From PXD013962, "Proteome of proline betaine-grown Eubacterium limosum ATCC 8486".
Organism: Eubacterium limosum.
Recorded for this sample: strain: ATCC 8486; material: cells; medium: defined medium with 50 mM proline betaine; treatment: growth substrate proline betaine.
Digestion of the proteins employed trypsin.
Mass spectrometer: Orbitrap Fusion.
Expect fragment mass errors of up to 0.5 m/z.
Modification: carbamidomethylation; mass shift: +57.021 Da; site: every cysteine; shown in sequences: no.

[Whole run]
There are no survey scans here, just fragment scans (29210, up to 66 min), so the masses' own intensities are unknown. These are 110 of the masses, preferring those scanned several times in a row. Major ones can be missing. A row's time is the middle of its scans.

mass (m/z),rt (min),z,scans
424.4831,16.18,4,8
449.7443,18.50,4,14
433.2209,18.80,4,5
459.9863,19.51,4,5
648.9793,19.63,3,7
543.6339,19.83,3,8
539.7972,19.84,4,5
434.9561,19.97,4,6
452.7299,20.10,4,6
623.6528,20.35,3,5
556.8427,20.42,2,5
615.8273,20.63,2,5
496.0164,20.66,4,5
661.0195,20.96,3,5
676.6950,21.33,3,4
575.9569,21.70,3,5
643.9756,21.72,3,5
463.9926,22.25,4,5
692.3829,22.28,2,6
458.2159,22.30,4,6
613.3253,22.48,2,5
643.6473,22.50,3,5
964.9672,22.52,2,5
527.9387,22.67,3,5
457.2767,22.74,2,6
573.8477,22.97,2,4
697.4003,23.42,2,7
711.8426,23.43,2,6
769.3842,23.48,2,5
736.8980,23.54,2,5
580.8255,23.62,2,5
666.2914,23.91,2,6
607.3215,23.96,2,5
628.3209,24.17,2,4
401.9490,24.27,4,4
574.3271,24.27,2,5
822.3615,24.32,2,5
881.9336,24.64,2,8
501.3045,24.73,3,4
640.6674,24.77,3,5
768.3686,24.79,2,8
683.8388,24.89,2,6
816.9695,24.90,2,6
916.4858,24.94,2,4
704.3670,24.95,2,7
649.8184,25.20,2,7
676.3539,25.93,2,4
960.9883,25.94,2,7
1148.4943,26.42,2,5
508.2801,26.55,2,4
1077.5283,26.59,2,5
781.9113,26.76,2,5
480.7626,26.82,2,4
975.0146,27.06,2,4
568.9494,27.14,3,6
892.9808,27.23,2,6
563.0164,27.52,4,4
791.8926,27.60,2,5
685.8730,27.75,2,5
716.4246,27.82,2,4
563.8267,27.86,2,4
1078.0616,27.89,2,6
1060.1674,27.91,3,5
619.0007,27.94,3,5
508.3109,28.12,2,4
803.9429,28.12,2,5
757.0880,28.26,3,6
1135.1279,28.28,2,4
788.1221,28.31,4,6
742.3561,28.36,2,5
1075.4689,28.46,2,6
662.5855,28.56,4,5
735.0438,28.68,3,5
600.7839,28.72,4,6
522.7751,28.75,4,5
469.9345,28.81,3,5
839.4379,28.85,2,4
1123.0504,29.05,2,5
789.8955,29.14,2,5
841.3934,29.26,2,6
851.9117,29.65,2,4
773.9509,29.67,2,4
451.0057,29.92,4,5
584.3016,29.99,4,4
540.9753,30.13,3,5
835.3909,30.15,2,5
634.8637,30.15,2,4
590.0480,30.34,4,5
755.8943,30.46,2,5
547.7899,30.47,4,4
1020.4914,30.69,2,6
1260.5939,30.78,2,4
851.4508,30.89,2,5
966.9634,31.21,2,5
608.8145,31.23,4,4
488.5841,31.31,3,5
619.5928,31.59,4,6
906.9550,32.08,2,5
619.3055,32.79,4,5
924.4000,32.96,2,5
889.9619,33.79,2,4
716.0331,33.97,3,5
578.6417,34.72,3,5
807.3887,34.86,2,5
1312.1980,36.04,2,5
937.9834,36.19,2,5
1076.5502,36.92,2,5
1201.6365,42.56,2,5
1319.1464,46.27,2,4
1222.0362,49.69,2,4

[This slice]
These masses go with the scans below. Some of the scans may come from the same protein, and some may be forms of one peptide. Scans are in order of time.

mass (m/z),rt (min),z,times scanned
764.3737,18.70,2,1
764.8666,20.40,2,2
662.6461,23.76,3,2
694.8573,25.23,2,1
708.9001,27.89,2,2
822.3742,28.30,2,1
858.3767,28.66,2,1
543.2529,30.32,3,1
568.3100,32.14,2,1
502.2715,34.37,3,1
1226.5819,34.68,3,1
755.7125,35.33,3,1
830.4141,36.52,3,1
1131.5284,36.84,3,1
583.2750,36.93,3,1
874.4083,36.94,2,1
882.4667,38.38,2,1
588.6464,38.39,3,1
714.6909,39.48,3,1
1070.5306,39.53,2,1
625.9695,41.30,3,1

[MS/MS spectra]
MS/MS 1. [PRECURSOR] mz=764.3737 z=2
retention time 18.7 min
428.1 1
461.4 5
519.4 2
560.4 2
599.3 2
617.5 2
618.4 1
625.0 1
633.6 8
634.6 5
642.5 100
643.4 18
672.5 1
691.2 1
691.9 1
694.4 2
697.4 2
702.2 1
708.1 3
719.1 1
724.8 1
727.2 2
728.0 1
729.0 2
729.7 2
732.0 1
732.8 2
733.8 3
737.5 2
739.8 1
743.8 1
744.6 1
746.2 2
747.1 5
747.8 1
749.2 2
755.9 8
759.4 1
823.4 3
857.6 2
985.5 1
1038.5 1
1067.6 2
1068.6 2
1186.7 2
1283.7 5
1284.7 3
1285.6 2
Best hit: LMPSNQCHVTNVK (99%)
Fragment ions: 461.4 -> y4, 642.5 -> y11^2, 708.1 -> y12^2, 1283.7 -> y11, 1284.7 -> y11 M+1

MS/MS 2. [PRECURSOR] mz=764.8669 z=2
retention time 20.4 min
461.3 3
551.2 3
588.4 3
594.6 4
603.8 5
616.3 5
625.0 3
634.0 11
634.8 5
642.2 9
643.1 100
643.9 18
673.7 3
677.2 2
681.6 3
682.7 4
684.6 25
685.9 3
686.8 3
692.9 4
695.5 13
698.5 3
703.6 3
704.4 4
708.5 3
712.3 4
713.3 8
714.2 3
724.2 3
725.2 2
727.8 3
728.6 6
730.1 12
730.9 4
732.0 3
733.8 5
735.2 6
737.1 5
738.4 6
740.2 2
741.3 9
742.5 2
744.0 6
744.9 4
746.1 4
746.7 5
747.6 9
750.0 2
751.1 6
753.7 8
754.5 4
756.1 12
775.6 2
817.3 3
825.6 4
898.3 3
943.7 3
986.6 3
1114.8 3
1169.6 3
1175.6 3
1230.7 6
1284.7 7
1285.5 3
Best hit: LMPSNQCHVTN(deam)VK (25%); LMPSNQ(deam)CHVTNVK (25%); LMPSN(deam)QCHVTNVK (5%)
The site of the modification is ambiguous.
Fragment ions for the first candidate: 634.0 -> y11-18^2 or b11-17^2, 642.2 -> b11^2, 643.1 -> y11^2, 698.5 -> y6, 756.1 -> prec-18^2, 986.6 -> y8, 1169.6 -> y10-18, 1284.7 -> y11, 1285.5 -> y11 M+1

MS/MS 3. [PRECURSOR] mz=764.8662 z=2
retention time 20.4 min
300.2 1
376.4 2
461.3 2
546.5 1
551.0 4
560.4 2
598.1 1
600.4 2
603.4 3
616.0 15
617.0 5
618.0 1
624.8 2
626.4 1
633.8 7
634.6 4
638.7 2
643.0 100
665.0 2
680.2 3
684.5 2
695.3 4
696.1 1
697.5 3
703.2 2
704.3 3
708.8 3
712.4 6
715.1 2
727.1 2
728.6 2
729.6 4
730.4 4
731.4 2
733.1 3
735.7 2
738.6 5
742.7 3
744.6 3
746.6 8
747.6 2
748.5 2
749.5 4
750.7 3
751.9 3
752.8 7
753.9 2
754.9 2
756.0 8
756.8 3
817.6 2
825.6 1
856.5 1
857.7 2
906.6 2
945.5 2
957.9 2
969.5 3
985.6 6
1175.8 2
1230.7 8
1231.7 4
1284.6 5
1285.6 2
Best hit: LMPSN(deam)QCHVTNVK (90%); LMPSNQ(deam)CHVTNVK (5%)
The site of the modification is ambiguous.
Fragment ions for the first candidate: 551.0 -> y9^2, 560.4 -> y5, 643.0 -> y11^2, 697.5 -> y6, 756.0 -> prec-18^2, 857.7 -> y7, 969.5 -> b8, 985.6 -> y8, 1284.6 -> y11, 1285.6 -> y11 M+1

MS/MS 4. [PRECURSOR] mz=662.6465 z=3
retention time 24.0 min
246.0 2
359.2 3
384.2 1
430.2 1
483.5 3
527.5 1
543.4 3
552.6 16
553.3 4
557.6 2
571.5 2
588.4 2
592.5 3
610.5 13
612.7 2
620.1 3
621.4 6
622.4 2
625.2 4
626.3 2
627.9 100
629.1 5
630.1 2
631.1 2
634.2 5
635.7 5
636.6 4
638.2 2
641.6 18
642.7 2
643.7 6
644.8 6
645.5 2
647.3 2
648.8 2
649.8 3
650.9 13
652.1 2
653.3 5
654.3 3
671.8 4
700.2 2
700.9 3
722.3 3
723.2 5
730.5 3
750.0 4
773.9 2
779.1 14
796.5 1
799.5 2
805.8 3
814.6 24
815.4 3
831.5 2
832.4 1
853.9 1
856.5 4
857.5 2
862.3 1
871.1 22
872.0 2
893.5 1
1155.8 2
Best hit: NMLALTGDHTTTGDNPEAK (90%)
Fragment ions: 246.0 -> b2, 359.2 -> b3, 543.4 -> b5, 671.8 -> y13^2, 722.3 -> y14^2, 730.5 -> y7, 779.1 -> y15^2, 814.6 -> y16^2, 871.1 -> y17^2

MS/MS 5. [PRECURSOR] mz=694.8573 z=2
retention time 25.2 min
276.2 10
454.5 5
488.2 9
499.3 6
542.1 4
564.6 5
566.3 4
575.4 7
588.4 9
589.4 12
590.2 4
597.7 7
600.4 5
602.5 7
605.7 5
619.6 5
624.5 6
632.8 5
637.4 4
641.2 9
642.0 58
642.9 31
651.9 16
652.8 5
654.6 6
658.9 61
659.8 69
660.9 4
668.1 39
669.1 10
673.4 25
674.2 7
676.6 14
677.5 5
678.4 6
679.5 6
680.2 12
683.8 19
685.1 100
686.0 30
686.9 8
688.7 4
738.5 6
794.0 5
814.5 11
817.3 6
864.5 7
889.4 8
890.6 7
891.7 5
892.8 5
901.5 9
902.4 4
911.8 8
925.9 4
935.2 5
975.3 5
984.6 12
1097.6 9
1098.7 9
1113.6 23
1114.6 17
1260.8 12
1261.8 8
Best hit: KYLGLYYPDEK (90%)
Fragment ions: 276.2 -> y2, 488.2 -> y4, 575.4 -> b5, 738.5 -> b6, 814.5 -> y6, 901.5 -> b7, 902.4 -> b7 M+1, 984.6 -> y8, 1097.6 -> y9, 1113.6 -> b9, 1114.6 -> b9 M+1, 1260.8 -> y10, 1261.8 -> y10 M+1

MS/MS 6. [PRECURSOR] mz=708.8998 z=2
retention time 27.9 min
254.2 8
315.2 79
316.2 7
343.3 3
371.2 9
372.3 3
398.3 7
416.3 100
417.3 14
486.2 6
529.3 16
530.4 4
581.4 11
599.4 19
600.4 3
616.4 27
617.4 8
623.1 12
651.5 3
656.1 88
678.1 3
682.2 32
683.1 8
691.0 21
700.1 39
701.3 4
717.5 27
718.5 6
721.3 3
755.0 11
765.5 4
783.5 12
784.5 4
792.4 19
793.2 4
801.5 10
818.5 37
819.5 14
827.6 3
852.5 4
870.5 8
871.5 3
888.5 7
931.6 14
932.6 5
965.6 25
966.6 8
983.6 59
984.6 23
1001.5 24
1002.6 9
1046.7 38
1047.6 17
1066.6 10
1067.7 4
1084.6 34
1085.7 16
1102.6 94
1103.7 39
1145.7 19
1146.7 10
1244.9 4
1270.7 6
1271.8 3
Best hit: ATVVDITTSITPAK (99%)
Fragment ions: 254.2 -> b3-18, 315.2 -> y3, 343.3 -> a4, 371.2 -> b4, 372.3 -> b4 M+1, 398.3 -> y4-18, 416.3 -> y4, 417.3 -> y4 M+1, 486.2 -> b5, 529.3 -> y5, 530.4 -> y5 M+1, 581.4 -> b6-18, 599.4 -> b6, 600.4 -> b6 M+1, 616.4 -> y6, 617.4 -> y6 M+1, 623.1 -> y12^2, 700.1 -> prec-18^2, 717.5 -> y7, 718.5 -> y7 M+1, 783.5 -> b8-18, 784.5 -> b8-18 M+1, 801.5 -> b8, 818.5 -> y8, 819.5 -> y8 M+1, 870.5 -> b9-18, 871.5 -> b9-18 M+1, 888.5 -> b9, 931.6 -> y9, 932.6 -> y9 M+1, 983.6 -> b10-18, 984.6 -> b10-18 M+1, 1001.5 -> b10, 1002.6 -> b10 M+1, 1046.7 -> y10, 1047.6 -> y10 M+1, 1084.6 -> b11-18, 1085.7 -> b11-18 M+1, 1102.6 -> b11, 1103.7 -> b11 M+1, 1145.7 -> y11, 1146.7 -> y11 M+1, 1244.9 -> y12, 1270.7 -> b13, 1271.8 -> b13 M+1

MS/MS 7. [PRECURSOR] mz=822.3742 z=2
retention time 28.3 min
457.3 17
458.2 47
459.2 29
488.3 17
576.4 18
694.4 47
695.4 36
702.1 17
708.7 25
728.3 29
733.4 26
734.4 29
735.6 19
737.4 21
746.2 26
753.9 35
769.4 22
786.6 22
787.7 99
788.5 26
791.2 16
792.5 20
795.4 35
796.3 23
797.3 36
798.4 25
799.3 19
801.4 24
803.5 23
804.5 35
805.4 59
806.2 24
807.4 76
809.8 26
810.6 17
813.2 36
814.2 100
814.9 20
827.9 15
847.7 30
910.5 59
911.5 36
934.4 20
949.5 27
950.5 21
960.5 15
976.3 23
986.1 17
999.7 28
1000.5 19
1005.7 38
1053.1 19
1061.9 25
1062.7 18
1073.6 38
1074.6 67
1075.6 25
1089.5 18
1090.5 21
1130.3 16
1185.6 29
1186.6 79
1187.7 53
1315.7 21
Best hit: AQEYM(ox)AMDSLEIAR (55%); AQEYMAM(ox)DSLEIAR (35%)
The site of the modification is ambiguous.
Fragment ions for the first candidate: 488.3 -> y4, 803.5 -> y7, 813.2 -> prec-18^2, 814.2 -> prec-17^2, 934.4 -> y8, 1005.7 -> y9, 1315.7 -> y11

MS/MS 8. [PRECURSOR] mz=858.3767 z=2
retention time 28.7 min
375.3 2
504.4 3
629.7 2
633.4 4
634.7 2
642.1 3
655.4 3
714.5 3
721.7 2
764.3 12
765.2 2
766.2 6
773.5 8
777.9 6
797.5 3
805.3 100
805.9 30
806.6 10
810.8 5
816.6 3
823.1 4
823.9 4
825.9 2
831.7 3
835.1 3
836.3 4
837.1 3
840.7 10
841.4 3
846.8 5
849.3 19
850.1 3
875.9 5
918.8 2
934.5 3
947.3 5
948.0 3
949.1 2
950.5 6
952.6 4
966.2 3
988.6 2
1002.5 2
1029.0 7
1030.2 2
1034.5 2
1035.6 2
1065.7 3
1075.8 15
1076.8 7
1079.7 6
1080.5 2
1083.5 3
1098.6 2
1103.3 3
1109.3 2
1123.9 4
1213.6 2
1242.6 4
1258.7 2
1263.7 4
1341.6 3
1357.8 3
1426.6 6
Best hit: AVTSDYESVMEEAER (99%)
Fragment ions: 375.3 -> y3, 504.4 -> y4, 633.4 -> y5, 764.3 -> y6, 765.2 -> y6 M+1, 849.3 -> prec-18^2, 934.5 -> b9-18, 950.5 -> y8, 952.6 -> b9, 1079.7 -> y9, 1080.5 -> y9 M+1, 1083.5 -> b10, 1242.6 -> y10, 1341.6 -> b12, 1426.6 -> y12-18

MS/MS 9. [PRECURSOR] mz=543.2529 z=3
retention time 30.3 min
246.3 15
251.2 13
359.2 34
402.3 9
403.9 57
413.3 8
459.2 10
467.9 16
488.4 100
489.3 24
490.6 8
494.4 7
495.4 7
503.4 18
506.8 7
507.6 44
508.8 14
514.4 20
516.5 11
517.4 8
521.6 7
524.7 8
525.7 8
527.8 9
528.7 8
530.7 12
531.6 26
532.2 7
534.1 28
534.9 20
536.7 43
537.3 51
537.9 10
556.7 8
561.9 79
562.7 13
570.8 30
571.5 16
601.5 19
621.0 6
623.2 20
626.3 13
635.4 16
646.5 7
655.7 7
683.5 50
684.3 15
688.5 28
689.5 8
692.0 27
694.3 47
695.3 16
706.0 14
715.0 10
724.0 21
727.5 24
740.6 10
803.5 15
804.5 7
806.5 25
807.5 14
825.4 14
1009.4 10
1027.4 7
Best hit: AQEYMAMDSLEIAR (99%)
Fragment ions: 246.3 -> y2, 359.2 -> y3, 402.3 -> y7^2, 413.3 -> b7^2, 467.9 -> y8^2, 488.4 -> y4, 489.3 -> y4 M+1, 494.4 -> y9-18^2, 503.4 -> y9^2, 514.4 -> b9^2, 537.3 -> prec-18^3, 561.9 -> b10-18^2, 570.8 -> b10^2, 601.5 -> y5, 623.2 -> b5, 635.4 -> b11^2, 688.5 -> y6, 689.5 -> y6 M+1, 692.0 -> b12^2, 694.3 -> b6, 695.3 -> b6 M+1, 715.0 -> y12^2, 727.5 -> b13^2, 803.5 -> y7, 804.5 -> y7 M+1, 825.4 -> b7, 1027.4 -> b9

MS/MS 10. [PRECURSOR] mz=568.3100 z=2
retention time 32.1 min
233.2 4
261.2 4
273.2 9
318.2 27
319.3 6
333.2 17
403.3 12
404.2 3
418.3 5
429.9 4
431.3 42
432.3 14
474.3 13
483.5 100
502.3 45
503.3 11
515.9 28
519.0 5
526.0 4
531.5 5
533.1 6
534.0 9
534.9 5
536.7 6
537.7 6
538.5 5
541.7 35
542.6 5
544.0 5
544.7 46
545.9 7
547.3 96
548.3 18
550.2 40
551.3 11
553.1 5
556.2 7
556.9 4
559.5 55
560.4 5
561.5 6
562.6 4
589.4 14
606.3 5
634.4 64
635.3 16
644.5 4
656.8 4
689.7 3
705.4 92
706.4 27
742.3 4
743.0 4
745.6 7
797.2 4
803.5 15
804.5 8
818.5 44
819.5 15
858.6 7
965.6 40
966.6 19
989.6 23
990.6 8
Best hit: GIFIASDVWK (99%)
Fragment ions: 318.2 -> b3, 333.2 -> y2, 403.3 -> a4, 431.3 -> b4, 432.3 -> y3, 474.3 -> a5 or y8-18^2, 483.5 -> y8^2, 502.3 -> b5, 503.3 -> b5 M+1, 547.3 -> y4, 548.3 -> y4 M+1, 559.5 -> prec-18^2, 589.4 -> b6, 634.4 -> y5, 635.3 -> y5 M+1, 705.4 -> y6, 706.4 -> y6 M+1, 803.5 -> b8, 804.5 -> b8 M+1, 818.5 -> y7, 819.5 -> y7 M+1, 965.6 -> y8, 966.6 -> y8 M+1, 989.6 -> b9, 990.6 -> b9 M+1

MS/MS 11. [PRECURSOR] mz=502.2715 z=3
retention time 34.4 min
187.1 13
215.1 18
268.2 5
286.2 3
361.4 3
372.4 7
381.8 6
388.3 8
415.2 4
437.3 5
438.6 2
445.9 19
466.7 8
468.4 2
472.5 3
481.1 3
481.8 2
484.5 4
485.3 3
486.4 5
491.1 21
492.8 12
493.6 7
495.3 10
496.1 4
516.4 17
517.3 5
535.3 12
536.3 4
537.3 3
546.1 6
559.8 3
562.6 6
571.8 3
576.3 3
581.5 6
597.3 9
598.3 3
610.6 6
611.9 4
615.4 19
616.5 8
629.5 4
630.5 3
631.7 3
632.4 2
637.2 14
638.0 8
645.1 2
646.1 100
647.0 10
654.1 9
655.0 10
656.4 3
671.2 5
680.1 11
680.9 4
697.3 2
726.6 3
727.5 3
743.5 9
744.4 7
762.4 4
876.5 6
Best hit: DVAESIFNIQLQK (99%)
Fragment ions: 187.1 -> a2, 215.1 -> b2, 286.2 -> b3, 372.4 -> y6^2, 388.3 -> y3, 415.2 -> b4, 445.9 -> y7^2, 495.3 -> b9^2, 516.4 -> y4, 517.3 -> y4 M+1, 546.1 -> y9^2, 615.4 -> b6, 616.5 -> b6 M+1, 629.5 -> y5, 646.1 -> y11^2, 680.1 -> b12^2, 743.5 -> y6, 762.4 -> b7, 876.5 -> b8

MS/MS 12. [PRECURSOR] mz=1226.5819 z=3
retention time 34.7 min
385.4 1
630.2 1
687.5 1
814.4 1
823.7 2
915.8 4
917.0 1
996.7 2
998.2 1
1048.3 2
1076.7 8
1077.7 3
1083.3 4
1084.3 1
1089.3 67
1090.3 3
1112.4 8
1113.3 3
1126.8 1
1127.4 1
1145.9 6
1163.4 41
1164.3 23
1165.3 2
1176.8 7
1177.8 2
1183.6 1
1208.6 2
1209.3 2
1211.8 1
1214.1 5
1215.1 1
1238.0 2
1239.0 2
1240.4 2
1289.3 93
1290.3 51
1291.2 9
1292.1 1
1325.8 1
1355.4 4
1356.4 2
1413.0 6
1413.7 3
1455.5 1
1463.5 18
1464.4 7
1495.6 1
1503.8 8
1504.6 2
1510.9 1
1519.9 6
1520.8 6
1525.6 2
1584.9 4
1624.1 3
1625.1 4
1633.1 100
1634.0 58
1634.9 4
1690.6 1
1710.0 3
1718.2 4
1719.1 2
Best hit: ELGLPEITDEEVEAGTYAN(deam)GSQDMPDRDVVADLK (80%); ELGLPEITDEEVEAGTYANGSQ(deam)DMPDRDVVADLK (10%)
Fragment ions for the first candidate: 1089.3 -> b21^2 or y30^3, 1112.4 -> y21^2, 1145.9 -> y32^3, 1208.6 -> b11-18, 1413.0 -> y26^2, 1463.5 -> y27^2, 1584.9 -> y29^2, 1624.1 -> y30-18^2, 1633.1 -> y30^2, 1718.2 -> y32^2

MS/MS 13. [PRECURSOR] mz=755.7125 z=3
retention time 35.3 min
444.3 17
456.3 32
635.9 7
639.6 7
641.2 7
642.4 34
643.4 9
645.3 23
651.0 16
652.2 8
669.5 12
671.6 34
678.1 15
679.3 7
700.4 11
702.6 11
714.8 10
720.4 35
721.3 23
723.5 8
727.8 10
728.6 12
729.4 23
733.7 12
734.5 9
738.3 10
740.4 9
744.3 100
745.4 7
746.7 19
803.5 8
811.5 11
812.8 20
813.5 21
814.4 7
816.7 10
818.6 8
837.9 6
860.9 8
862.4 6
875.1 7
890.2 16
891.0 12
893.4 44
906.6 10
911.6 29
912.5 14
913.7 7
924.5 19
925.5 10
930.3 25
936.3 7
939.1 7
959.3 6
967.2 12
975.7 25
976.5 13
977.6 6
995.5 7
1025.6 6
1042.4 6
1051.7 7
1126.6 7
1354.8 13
Best hit: EWPEVGLIAMNNPGDPTPSLK (99%)
Fragment ions: 444.3 -> y4, 456.3 -> y9^2, 635.9 -> y12^2, 641.2 -> b5, 642.4 -> y6, 643.4 -> y6 M+1, 671.6 -> y13^2, 678.1 -> b12^2, 740.4 -> y7-17, 803.5 -> b15-18^2, 811.5 -> b7, 812.8 -> b15^2 or y16^2, 860.9 -> b16^2, 862.4 -> y17^2, 906.6 -> b8-18, 911.6 -> y9 or b17^2, 924.5 -> b8, 925.5 -> b8 M+1, 975.7 -> y19^2, 995.5 -> b9, 1025.6 -> y10, 1126.6 -> b10, 1354.8 -> b12

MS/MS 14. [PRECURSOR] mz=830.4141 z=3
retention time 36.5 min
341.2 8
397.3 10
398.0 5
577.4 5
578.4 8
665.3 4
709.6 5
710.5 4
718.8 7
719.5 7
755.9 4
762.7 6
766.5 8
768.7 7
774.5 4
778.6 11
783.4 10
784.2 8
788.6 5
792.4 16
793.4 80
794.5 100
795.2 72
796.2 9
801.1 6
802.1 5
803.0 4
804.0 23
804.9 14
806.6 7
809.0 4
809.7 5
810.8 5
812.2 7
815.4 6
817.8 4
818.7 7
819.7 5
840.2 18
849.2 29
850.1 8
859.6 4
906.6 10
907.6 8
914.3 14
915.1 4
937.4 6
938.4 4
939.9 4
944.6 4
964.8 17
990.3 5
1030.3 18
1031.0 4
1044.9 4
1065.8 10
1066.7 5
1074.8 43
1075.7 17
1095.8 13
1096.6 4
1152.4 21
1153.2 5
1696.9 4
Best hit: SVLMMTGASSDLKDFLPAIDSYK (99%)
Fragment ions: 397.3 -> y3, 718.8 -> b14^2, 783.4 -> b15-18^2, 792.4 -> b15^2, 793.4 -> y7, 806.6 -> y14^2, 840.2 -> b16-18^2, 849.2 -> b16^2, 906.6 -> y8, 914.3 -> y17^2, 964.8 -> y18^2, 1030.3 -> y19^2, 1095.8 -> y20^2, 1152.4 -> y21^2, 1696.9 -> b16

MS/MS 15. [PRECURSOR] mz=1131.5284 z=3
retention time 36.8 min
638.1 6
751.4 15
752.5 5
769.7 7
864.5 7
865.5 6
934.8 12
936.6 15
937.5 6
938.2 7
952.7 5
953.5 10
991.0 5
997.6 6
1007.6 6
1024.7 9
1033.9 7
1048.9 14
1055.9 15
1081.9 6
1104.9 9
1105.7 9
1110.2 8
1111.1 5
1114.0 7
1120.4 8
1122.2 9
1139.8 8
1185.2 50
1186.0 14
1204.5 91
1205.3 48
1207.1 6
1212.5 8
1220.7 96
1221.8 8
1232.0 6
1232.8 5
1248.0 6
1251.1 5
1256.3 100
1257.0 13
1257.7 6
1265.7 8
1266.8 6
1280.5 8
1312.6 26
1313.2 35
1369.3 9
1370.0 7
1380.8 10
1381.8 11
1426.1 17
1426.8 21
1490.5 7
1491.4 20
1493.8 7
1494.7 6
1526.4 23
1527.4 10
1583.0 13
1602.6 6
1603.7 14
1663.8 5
Best hit: EVLAENLLAACLDLECASSNDQTFTHSDLR (90%)
Fragment ions: 751.4 -> b7-18, 864.5 -> b8-18, 934.8 -> y16^2 or b17-18^2, 936.6 -> b9-17, 937.5 -> b9-17 M+1, 953.5 -> b9, 991.0 -> y17^2, 1007.6 -> b10-17, 1024.7 -> b10, 1048.9 -> y18^2, 1055.9 -> y28^3, 1104.9 -> y19^2, 1185.2 -> y20^2, 1220.7 -> y21^2, 1256.3 -> y22^2, 1312.6 -> y23^2, 1369.3 -> y24^2, 1426.1 -> y25^2, 1526.4 -> y27^2, 1583.0 -> y28^2

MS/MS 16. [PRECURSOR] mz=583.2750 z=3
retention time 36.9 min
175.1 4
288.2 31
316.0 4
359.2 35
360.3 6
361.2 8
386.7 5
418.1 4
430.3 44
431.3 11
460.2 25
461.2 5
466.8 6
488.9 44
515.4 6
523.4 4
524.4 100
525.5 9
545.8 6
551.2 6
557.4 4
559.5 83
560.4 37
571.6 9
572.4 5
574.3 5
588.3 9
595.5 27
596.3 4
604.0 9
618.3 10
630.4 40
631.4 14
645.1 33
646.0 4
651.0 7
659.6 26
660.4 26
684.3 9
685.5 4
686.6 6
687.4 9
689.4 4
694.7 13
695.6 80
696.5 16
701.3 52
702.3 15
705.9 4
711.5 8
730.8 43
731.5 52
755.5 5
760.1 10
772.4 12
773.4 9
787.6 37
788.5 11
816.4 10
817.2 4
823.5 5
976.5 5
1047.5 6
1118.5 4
Best hit: DNMVQIACDAAEAAIR (99%)
Fragment ions: 175.1 -> y1, 288.2 -> y2, 359.2 -> y3, 360.3 -> y3 M+1, 361.2 -> b3, 430.3 -> y4, 431.3 -> y4 M+1, 460.2 -> b4, 461.2 -> b4 M+1, 466.8 -> b8^2, 488.9 -> y9^2, 524.4 -> y10^2 or b9^2, 559.5 -> y5 or b10^2, 588.3 -> b5, 595.5 -> b11^2, 630.4 -> y6, 631.4 -> y6 M+1, 645.1 -> y12^2, 659.6 -> b12^2, 684.3 -> b6-17 or y7-17, 694.7 -> y13^2, 695.6 -> b13^2, 701.3 -> b6 or y7, 730.8 -> b14^2, 760.1 -> y14^2, 772.4 -> b7, 787.6 -> b15^2, 816.4 -> y8, 817.2 -> y8 M+1, 976.5 -> y9, 1118.5 -> b10

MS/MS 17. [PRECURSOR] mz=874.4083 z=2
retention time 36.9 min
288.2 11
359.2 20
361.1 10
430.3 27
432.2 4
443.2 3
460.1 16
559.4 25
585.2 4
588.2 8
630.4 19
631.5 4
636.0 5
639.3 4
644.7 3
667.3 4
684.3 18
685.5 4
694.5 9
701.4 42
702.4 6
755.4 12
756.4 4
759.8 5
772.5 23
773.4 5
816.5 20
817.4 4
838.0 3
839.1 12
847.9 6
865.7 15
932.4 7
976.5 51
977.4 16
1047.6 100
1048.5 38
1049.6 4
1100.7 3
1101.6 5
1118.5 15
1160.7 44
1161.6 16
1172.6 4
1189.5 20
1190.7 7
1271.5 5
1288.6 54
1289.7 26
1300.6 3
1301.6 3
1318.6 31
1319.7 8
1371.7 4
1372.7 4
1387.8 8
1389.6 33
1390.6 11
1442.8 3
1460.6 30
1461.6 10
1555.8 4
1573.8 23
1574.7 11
The same neutral mass as scan 16, at another charge and at about the same time. Recurring here: scan 16's y2, y3, y4, y6, y8, y9, y13^2 and y14^2.
Best hit: DNMVQIACDAAEAAIR (99%)
Fragment ions: 288.2 -> y2, 359.2 -> y3, 361.1 -> b3, 430.3 -> y4, 432.2 -> a4, 443.2 -> b4-17, 460.1 -> b4, 559.4 -> y5, 588.2 -> b5, 630.4 -> y6, 631.5 -> y6 M+1, 636.0 -> y12-18^2, 684.3 -> b6-17, 685.5 -> b6-17 M+1, 694.5 -> y13^2, 701.4 -> y7 or b6, 755.4 -> b7-17, 756.4 -> b7-17 M+1, 759.8 -> y14^2, 772.5 -> b7, 773.4 -> b7 M+1, 816.5 -> y8, 817.4 -> y8 M+1, 865.7 -> prec-18^2, 932.4 -> b8, 976.5 -> y9, 977.4 -> y9 M+1, 1047.6 -> y10, 1048.5 -> y10 M+1, 1101.6 -> b10-17, 1118.5 -> b10, 1160.7 -> y11, 1161.6 -> y11 M+1, 1172.6 -> b11-17, 1189.5 -> b11, 1190.7 -> b11 M+1, 1288.6 -> y12, 1289.7 -> y12 M+1, 1300.6 -> b12-18, 1318.6 -> b12, 1319.7 -> b12 M+1, 1371.7 -> b13-18, 1372.7 -> b13-17, 1387.8 -> y13, 1389.6 -> b13, 1390.6 -> b13 M+1, 1442.8 -> b14-18, 1460.6 -> b14, 1461.6 -> b14 M+1, 1555.8 -> b15-18, 1573.8 -> b15, 1574.7 -> b15 M+1

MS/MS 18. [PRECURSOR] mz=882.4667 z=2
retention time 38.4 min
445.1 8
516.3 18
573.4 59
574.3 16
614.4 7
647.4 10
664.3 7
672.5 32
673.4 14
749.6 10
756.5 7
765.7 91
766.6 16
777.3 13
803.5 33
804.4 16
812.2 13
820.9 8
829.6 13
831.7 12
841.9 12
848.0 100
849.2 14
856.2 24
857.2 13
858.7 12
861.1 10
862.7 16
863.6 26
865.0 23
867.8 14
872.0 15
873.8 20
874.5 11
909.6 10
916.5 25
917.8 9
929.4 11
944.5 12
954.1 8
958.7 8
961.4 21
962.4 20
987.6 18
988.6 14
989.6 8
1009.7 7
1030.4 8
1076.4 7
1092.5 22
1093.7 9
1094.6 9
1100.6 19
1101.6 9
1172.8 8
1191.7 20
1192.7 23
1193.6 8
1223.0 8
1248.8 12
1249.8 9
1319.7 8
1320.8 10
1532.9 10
Best hit: YAPFNALAIMVGANVGR (99%)
Fragment ions: 445.1 -> y4, 516.3 -> y5, 573.4 -> y6, 574.3 -> y6 M+1, 647.4 -> b6-17, 664.3 -> b6, 672.5 -> y7, 673.4 -> y7 M+1, 749.6 -> a7, 765.7 -> y15^2, 777.3 -> b7, 803.5 -> y8, 804.4 -> y8 M+1, 873.8 -> prec-18^2, 916.5 -> y9, 944.5 -> b9-17, 961.4 -> b9, 987.6 -> y10, 988.6 -> y10 M+1, 1092.5 -> b10, 1093.7 -> b10 M+1, 1100.6 -> y11, 1101.6 -> y11 M+1, 1191.7 -> b11, 1248.8 -> b12, 1249.8 -> b12 M+1, 1319.7 -> b13, 1532.9 -> b15

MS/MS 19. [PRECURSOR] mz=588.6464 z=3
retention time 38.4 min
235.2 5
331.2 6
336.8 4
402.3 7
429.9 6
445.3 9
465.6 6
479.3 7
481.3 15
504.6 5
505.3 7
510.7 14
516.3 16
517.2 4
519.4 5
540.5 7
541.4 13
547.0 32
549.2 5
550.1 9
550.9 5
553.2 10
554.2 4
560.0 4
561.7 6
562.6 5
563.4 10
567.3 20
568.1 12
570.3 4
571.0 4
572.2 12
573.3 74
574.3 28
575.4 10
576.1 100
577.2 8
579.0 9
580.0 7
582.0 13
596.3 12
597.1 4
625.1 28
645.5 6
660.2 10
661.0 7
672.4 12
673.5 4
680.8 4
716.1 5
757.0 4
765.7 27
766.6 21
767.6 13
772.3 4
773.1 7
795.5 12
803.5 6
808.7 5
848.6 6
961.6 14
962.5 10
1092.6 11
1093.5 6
The same neutral mass as scan 18, in a different charge state and at about the same time. Recurring here: that scan's b9, b10, y4, y5, y6, y7, y8 and y15^2.
Best hit: YAPFNALAIMVGANVGR (99%)
Fragment ions: 235.2 -> b2, 331.2 -> y3, 336.8 -> y7^2, 402.3 -> y8^2, 445.3 -> y4, 479.3 -> b4, 481.3 -> b9^2, 516.3 -> y5, 517.2 -> y5 M+1, 547.0 -> b10^2, 573.3 -> y6, 574.3 -> y6 M+1, 596.3 -> b11^2, 625.1 -> b12^2, 672.4 -> y7, 673.5 -> y7 M+1, 765.7 -> y15^2, 795.5 -> b16^2, 803.5 -> y8, 848.6 -> b8, 961.6 -> b9, 962.5 -> b9 M+1, 1092.6 -> b10, 1093.5 -> b10 M+1

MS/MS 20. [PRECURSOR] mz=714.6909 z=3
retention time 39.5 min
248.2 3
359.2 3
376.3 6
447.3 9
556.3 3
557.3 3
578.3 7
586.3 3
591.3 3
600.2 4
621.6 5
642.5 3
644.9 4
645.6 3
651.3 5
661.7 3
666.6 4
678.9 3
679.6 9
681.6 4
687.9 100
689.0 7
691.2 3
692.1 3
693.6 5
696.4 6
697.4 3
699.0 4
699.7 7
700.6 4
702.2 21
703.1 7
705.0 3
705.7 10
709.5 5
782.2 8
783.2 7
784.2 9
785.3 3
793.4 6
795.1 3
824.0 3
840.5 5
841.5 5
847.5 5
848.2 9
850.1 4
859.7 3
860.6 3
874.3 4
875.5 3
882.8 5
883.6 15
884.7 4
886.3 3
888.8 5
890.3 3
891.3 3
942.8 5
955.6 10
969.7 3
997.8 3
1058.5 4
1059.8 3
Best hit: ITEVLGNMTVLEMMMAQTK with an M+2 precursor (98%)
Fragment ions: 248.2 -> y2, 376.3 -> y3, 447.3 -> y4, 556.3 -> b5, 578.3 -> y5, 591.3 -> y10^2, 782.2 -> b14^2, 784.2 -> y14-18^2 or y14-17^2, 1058.5 -> b10

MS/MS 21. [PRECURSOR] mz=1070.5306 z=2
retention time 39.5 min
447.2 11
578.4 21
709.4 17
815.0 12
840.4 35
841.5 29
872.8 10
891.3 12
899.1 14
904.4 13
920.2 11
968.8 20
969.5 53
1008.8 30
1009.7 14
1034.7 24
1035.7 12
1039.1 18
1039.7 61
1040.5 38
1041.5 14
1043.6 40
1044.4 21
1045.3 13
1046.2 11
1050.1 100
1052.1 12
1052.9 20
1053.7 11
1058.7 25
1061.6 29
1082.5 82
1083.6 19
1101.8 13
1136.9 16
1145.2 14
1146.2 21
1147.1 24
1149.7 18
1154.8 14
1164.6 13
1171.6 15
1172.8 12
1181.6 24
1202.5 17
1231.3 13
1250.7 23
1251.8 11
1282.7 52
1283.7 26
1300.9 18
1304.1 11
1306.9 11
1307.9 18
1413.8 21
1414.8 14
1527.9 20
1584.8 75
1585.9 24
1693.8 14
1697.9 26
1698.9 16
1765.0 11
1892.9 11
Best hit: ITEVLGNMTVLEMMMAQTK (99%)
Fragment ions: 447.2 -> y4, 578.4 -> y5, 709.4 -> y6 or b7-18, 840.4 -> y7, 899.1 -> y16^2, 969.5 -> y8, 1058.7 -> b10, 1061.6 -> prec-18^2, 1082.5 -> y9, 1083.6 -> y9 M+1, 1171.6 -> b11, 1172.8 -> b11 M+1, 1181.6 -> y10, 1282.7 -> y11, 1300.9 -> b12, 1413.8 -> y12 or b13-18, 1527.9 -> y13, 1584.8 -> y14, 1585.9 -> y14 M+1, 1693.8 -> b15, 1697.9 -> y15, 1698.9 -> y15 M+1, 1765.0 -> b16, 1892.9 -> b17

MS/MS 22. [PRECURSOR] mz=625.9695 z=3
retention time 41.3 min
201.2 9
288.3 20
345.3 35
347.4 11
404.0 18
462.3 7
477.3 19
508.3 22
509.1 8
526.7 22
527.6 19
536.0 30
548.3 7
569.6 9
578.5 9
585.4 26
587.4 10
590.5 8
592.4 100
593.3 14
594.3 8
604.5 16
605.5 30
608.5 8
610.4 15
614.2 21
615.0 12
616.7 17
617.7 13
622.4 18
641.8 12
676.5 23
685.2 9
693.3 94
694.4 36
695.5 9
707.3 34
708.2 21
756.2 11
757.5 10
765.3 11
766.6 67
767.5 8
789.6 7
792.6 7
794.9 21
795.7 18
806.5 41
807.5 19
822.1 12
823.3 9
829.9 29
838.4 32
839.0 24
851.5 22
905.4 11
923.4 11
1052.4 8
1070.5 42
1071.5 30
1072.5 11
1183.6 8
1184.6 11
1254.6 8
Best hit: AEFDMLDTFIANYGIR (99%)
Fragment ions: 201.2 -> b2, 288.3 -> y2, 345.3 -> y3, 347.4 -> y6^2, 462.3 -> b8^2, 477.3 -> y8^2, 508.3 -> y4, 526.7 -> b9-18^2, 536.0 -> b9^2, 585.4 -> y10^2, 592.4 -> b10^2, 622.4 -> y5, 641.8 -> y11^2, 693.3 -> y6, 694.4 -> y6 M+1, 707.3 -> b6, 757.5 -> b13-18^2, 765.3 -> y13^2, 766.6 -> b13^2, 789.6 -> y7-17, 794.9 -> b14^2, 806.5 -> y7, 807.5 -> y7 M+1, 838.4 -> y14^2, 851.5 -> b15^2, 923.4 -> b8, 1070.5 -> b9, 1071.5 -> b9 M+1, 1183.6 -> b10, 1254.6 -> b11

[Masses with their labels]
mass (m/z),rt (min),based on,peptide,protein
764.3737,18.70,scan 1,LMPSNQCHVTNVK,pduC
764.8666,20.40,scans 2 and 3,LMPSN(deam)QCHVTNVK (site uncertain),pduC
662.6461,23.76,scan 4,NMLALTGDHTTTGDNPEAK,-
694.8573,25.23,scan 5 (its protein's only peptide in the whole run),KYLGLYYPDEK,Septum formation initiator family protein (A0AAC9W2U6) (rests on one peptide)
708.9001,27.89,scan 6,ATVVDITTSITPAK,pduC
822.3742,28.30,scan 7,AQEYM(ox)AMDSLEIAR (site uncertain),pduC
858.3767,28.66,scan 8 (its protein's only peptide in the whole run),AVTSDYESVMEEAER,Sigma 54-interacting transcriptional regulator (A0ABT5UQ64) (rests on one peptide)
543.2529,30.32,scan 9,AQEYMAMDSLEIAR,pduC
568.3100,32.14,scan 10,GIFIASDVWK,NADPH-dependent FMN reductase-like domain-containing protein (A0AAC9W4M5)
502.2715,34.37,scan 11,DVAESIFNIQLQK,pduC
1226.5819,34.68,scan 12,ELGLPEITDEEVEAGTYAN(deam)GSQDMPDRDVVADLK (uncertain),pduC
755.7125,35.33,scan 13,EWPEVGLIAMNNPGDPTPSLK,pduC
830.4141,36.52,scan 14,SVLMMTGASSDLKDFLPAIDSYK,NADPH-dependent FMN reductase-like domain-containing protein (A0AAC9W4M5)
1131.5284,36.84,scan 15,EVLAENLLAACLDLECASSNDQTFTHSDLR,pduC
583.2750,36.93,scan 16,DNMVQIACDAAEAAIR,pduC
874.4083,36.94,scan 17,DNMVQIACDAAEAAIR,pduC
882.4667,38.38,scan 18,YAPFNALAIMVGANVGR,pduC
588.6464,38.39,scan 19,YAPFNALAIMVGANVGR,pduC
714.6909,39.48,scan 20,ITEVLGNMTVLEMMMAQTK with an M+2 precursor,pduC
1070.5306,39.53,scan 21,ITEVLGNMTVLEMMMAQTK,pduC
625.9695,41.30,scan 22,AEFDMLDTFIANYGIR,pduC

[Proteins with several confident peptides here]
- Scans 1, 3, 6, 7, 9, 11, 12, 13, 15, 16, 17, 18, 19, 20, 21 and 22: 11 peptides of Propanediol dehydratase (pduC, A0AAC9QSZ4). These scans cover residues 22-42, 57-72, 76-89, 99-131, 136-164, 178-194, 315-344, 425-458 and 483-495 of its 552 residues. Scan 2 may belong here too.
- Scans 10 and 14: 2 peptides of NADPH-dependent FMN reductase-like domain-containing protein (B2M23_18915, A0AAC9W4M5). These scans cover residues 119-141 and 153-162 of its 182 residues.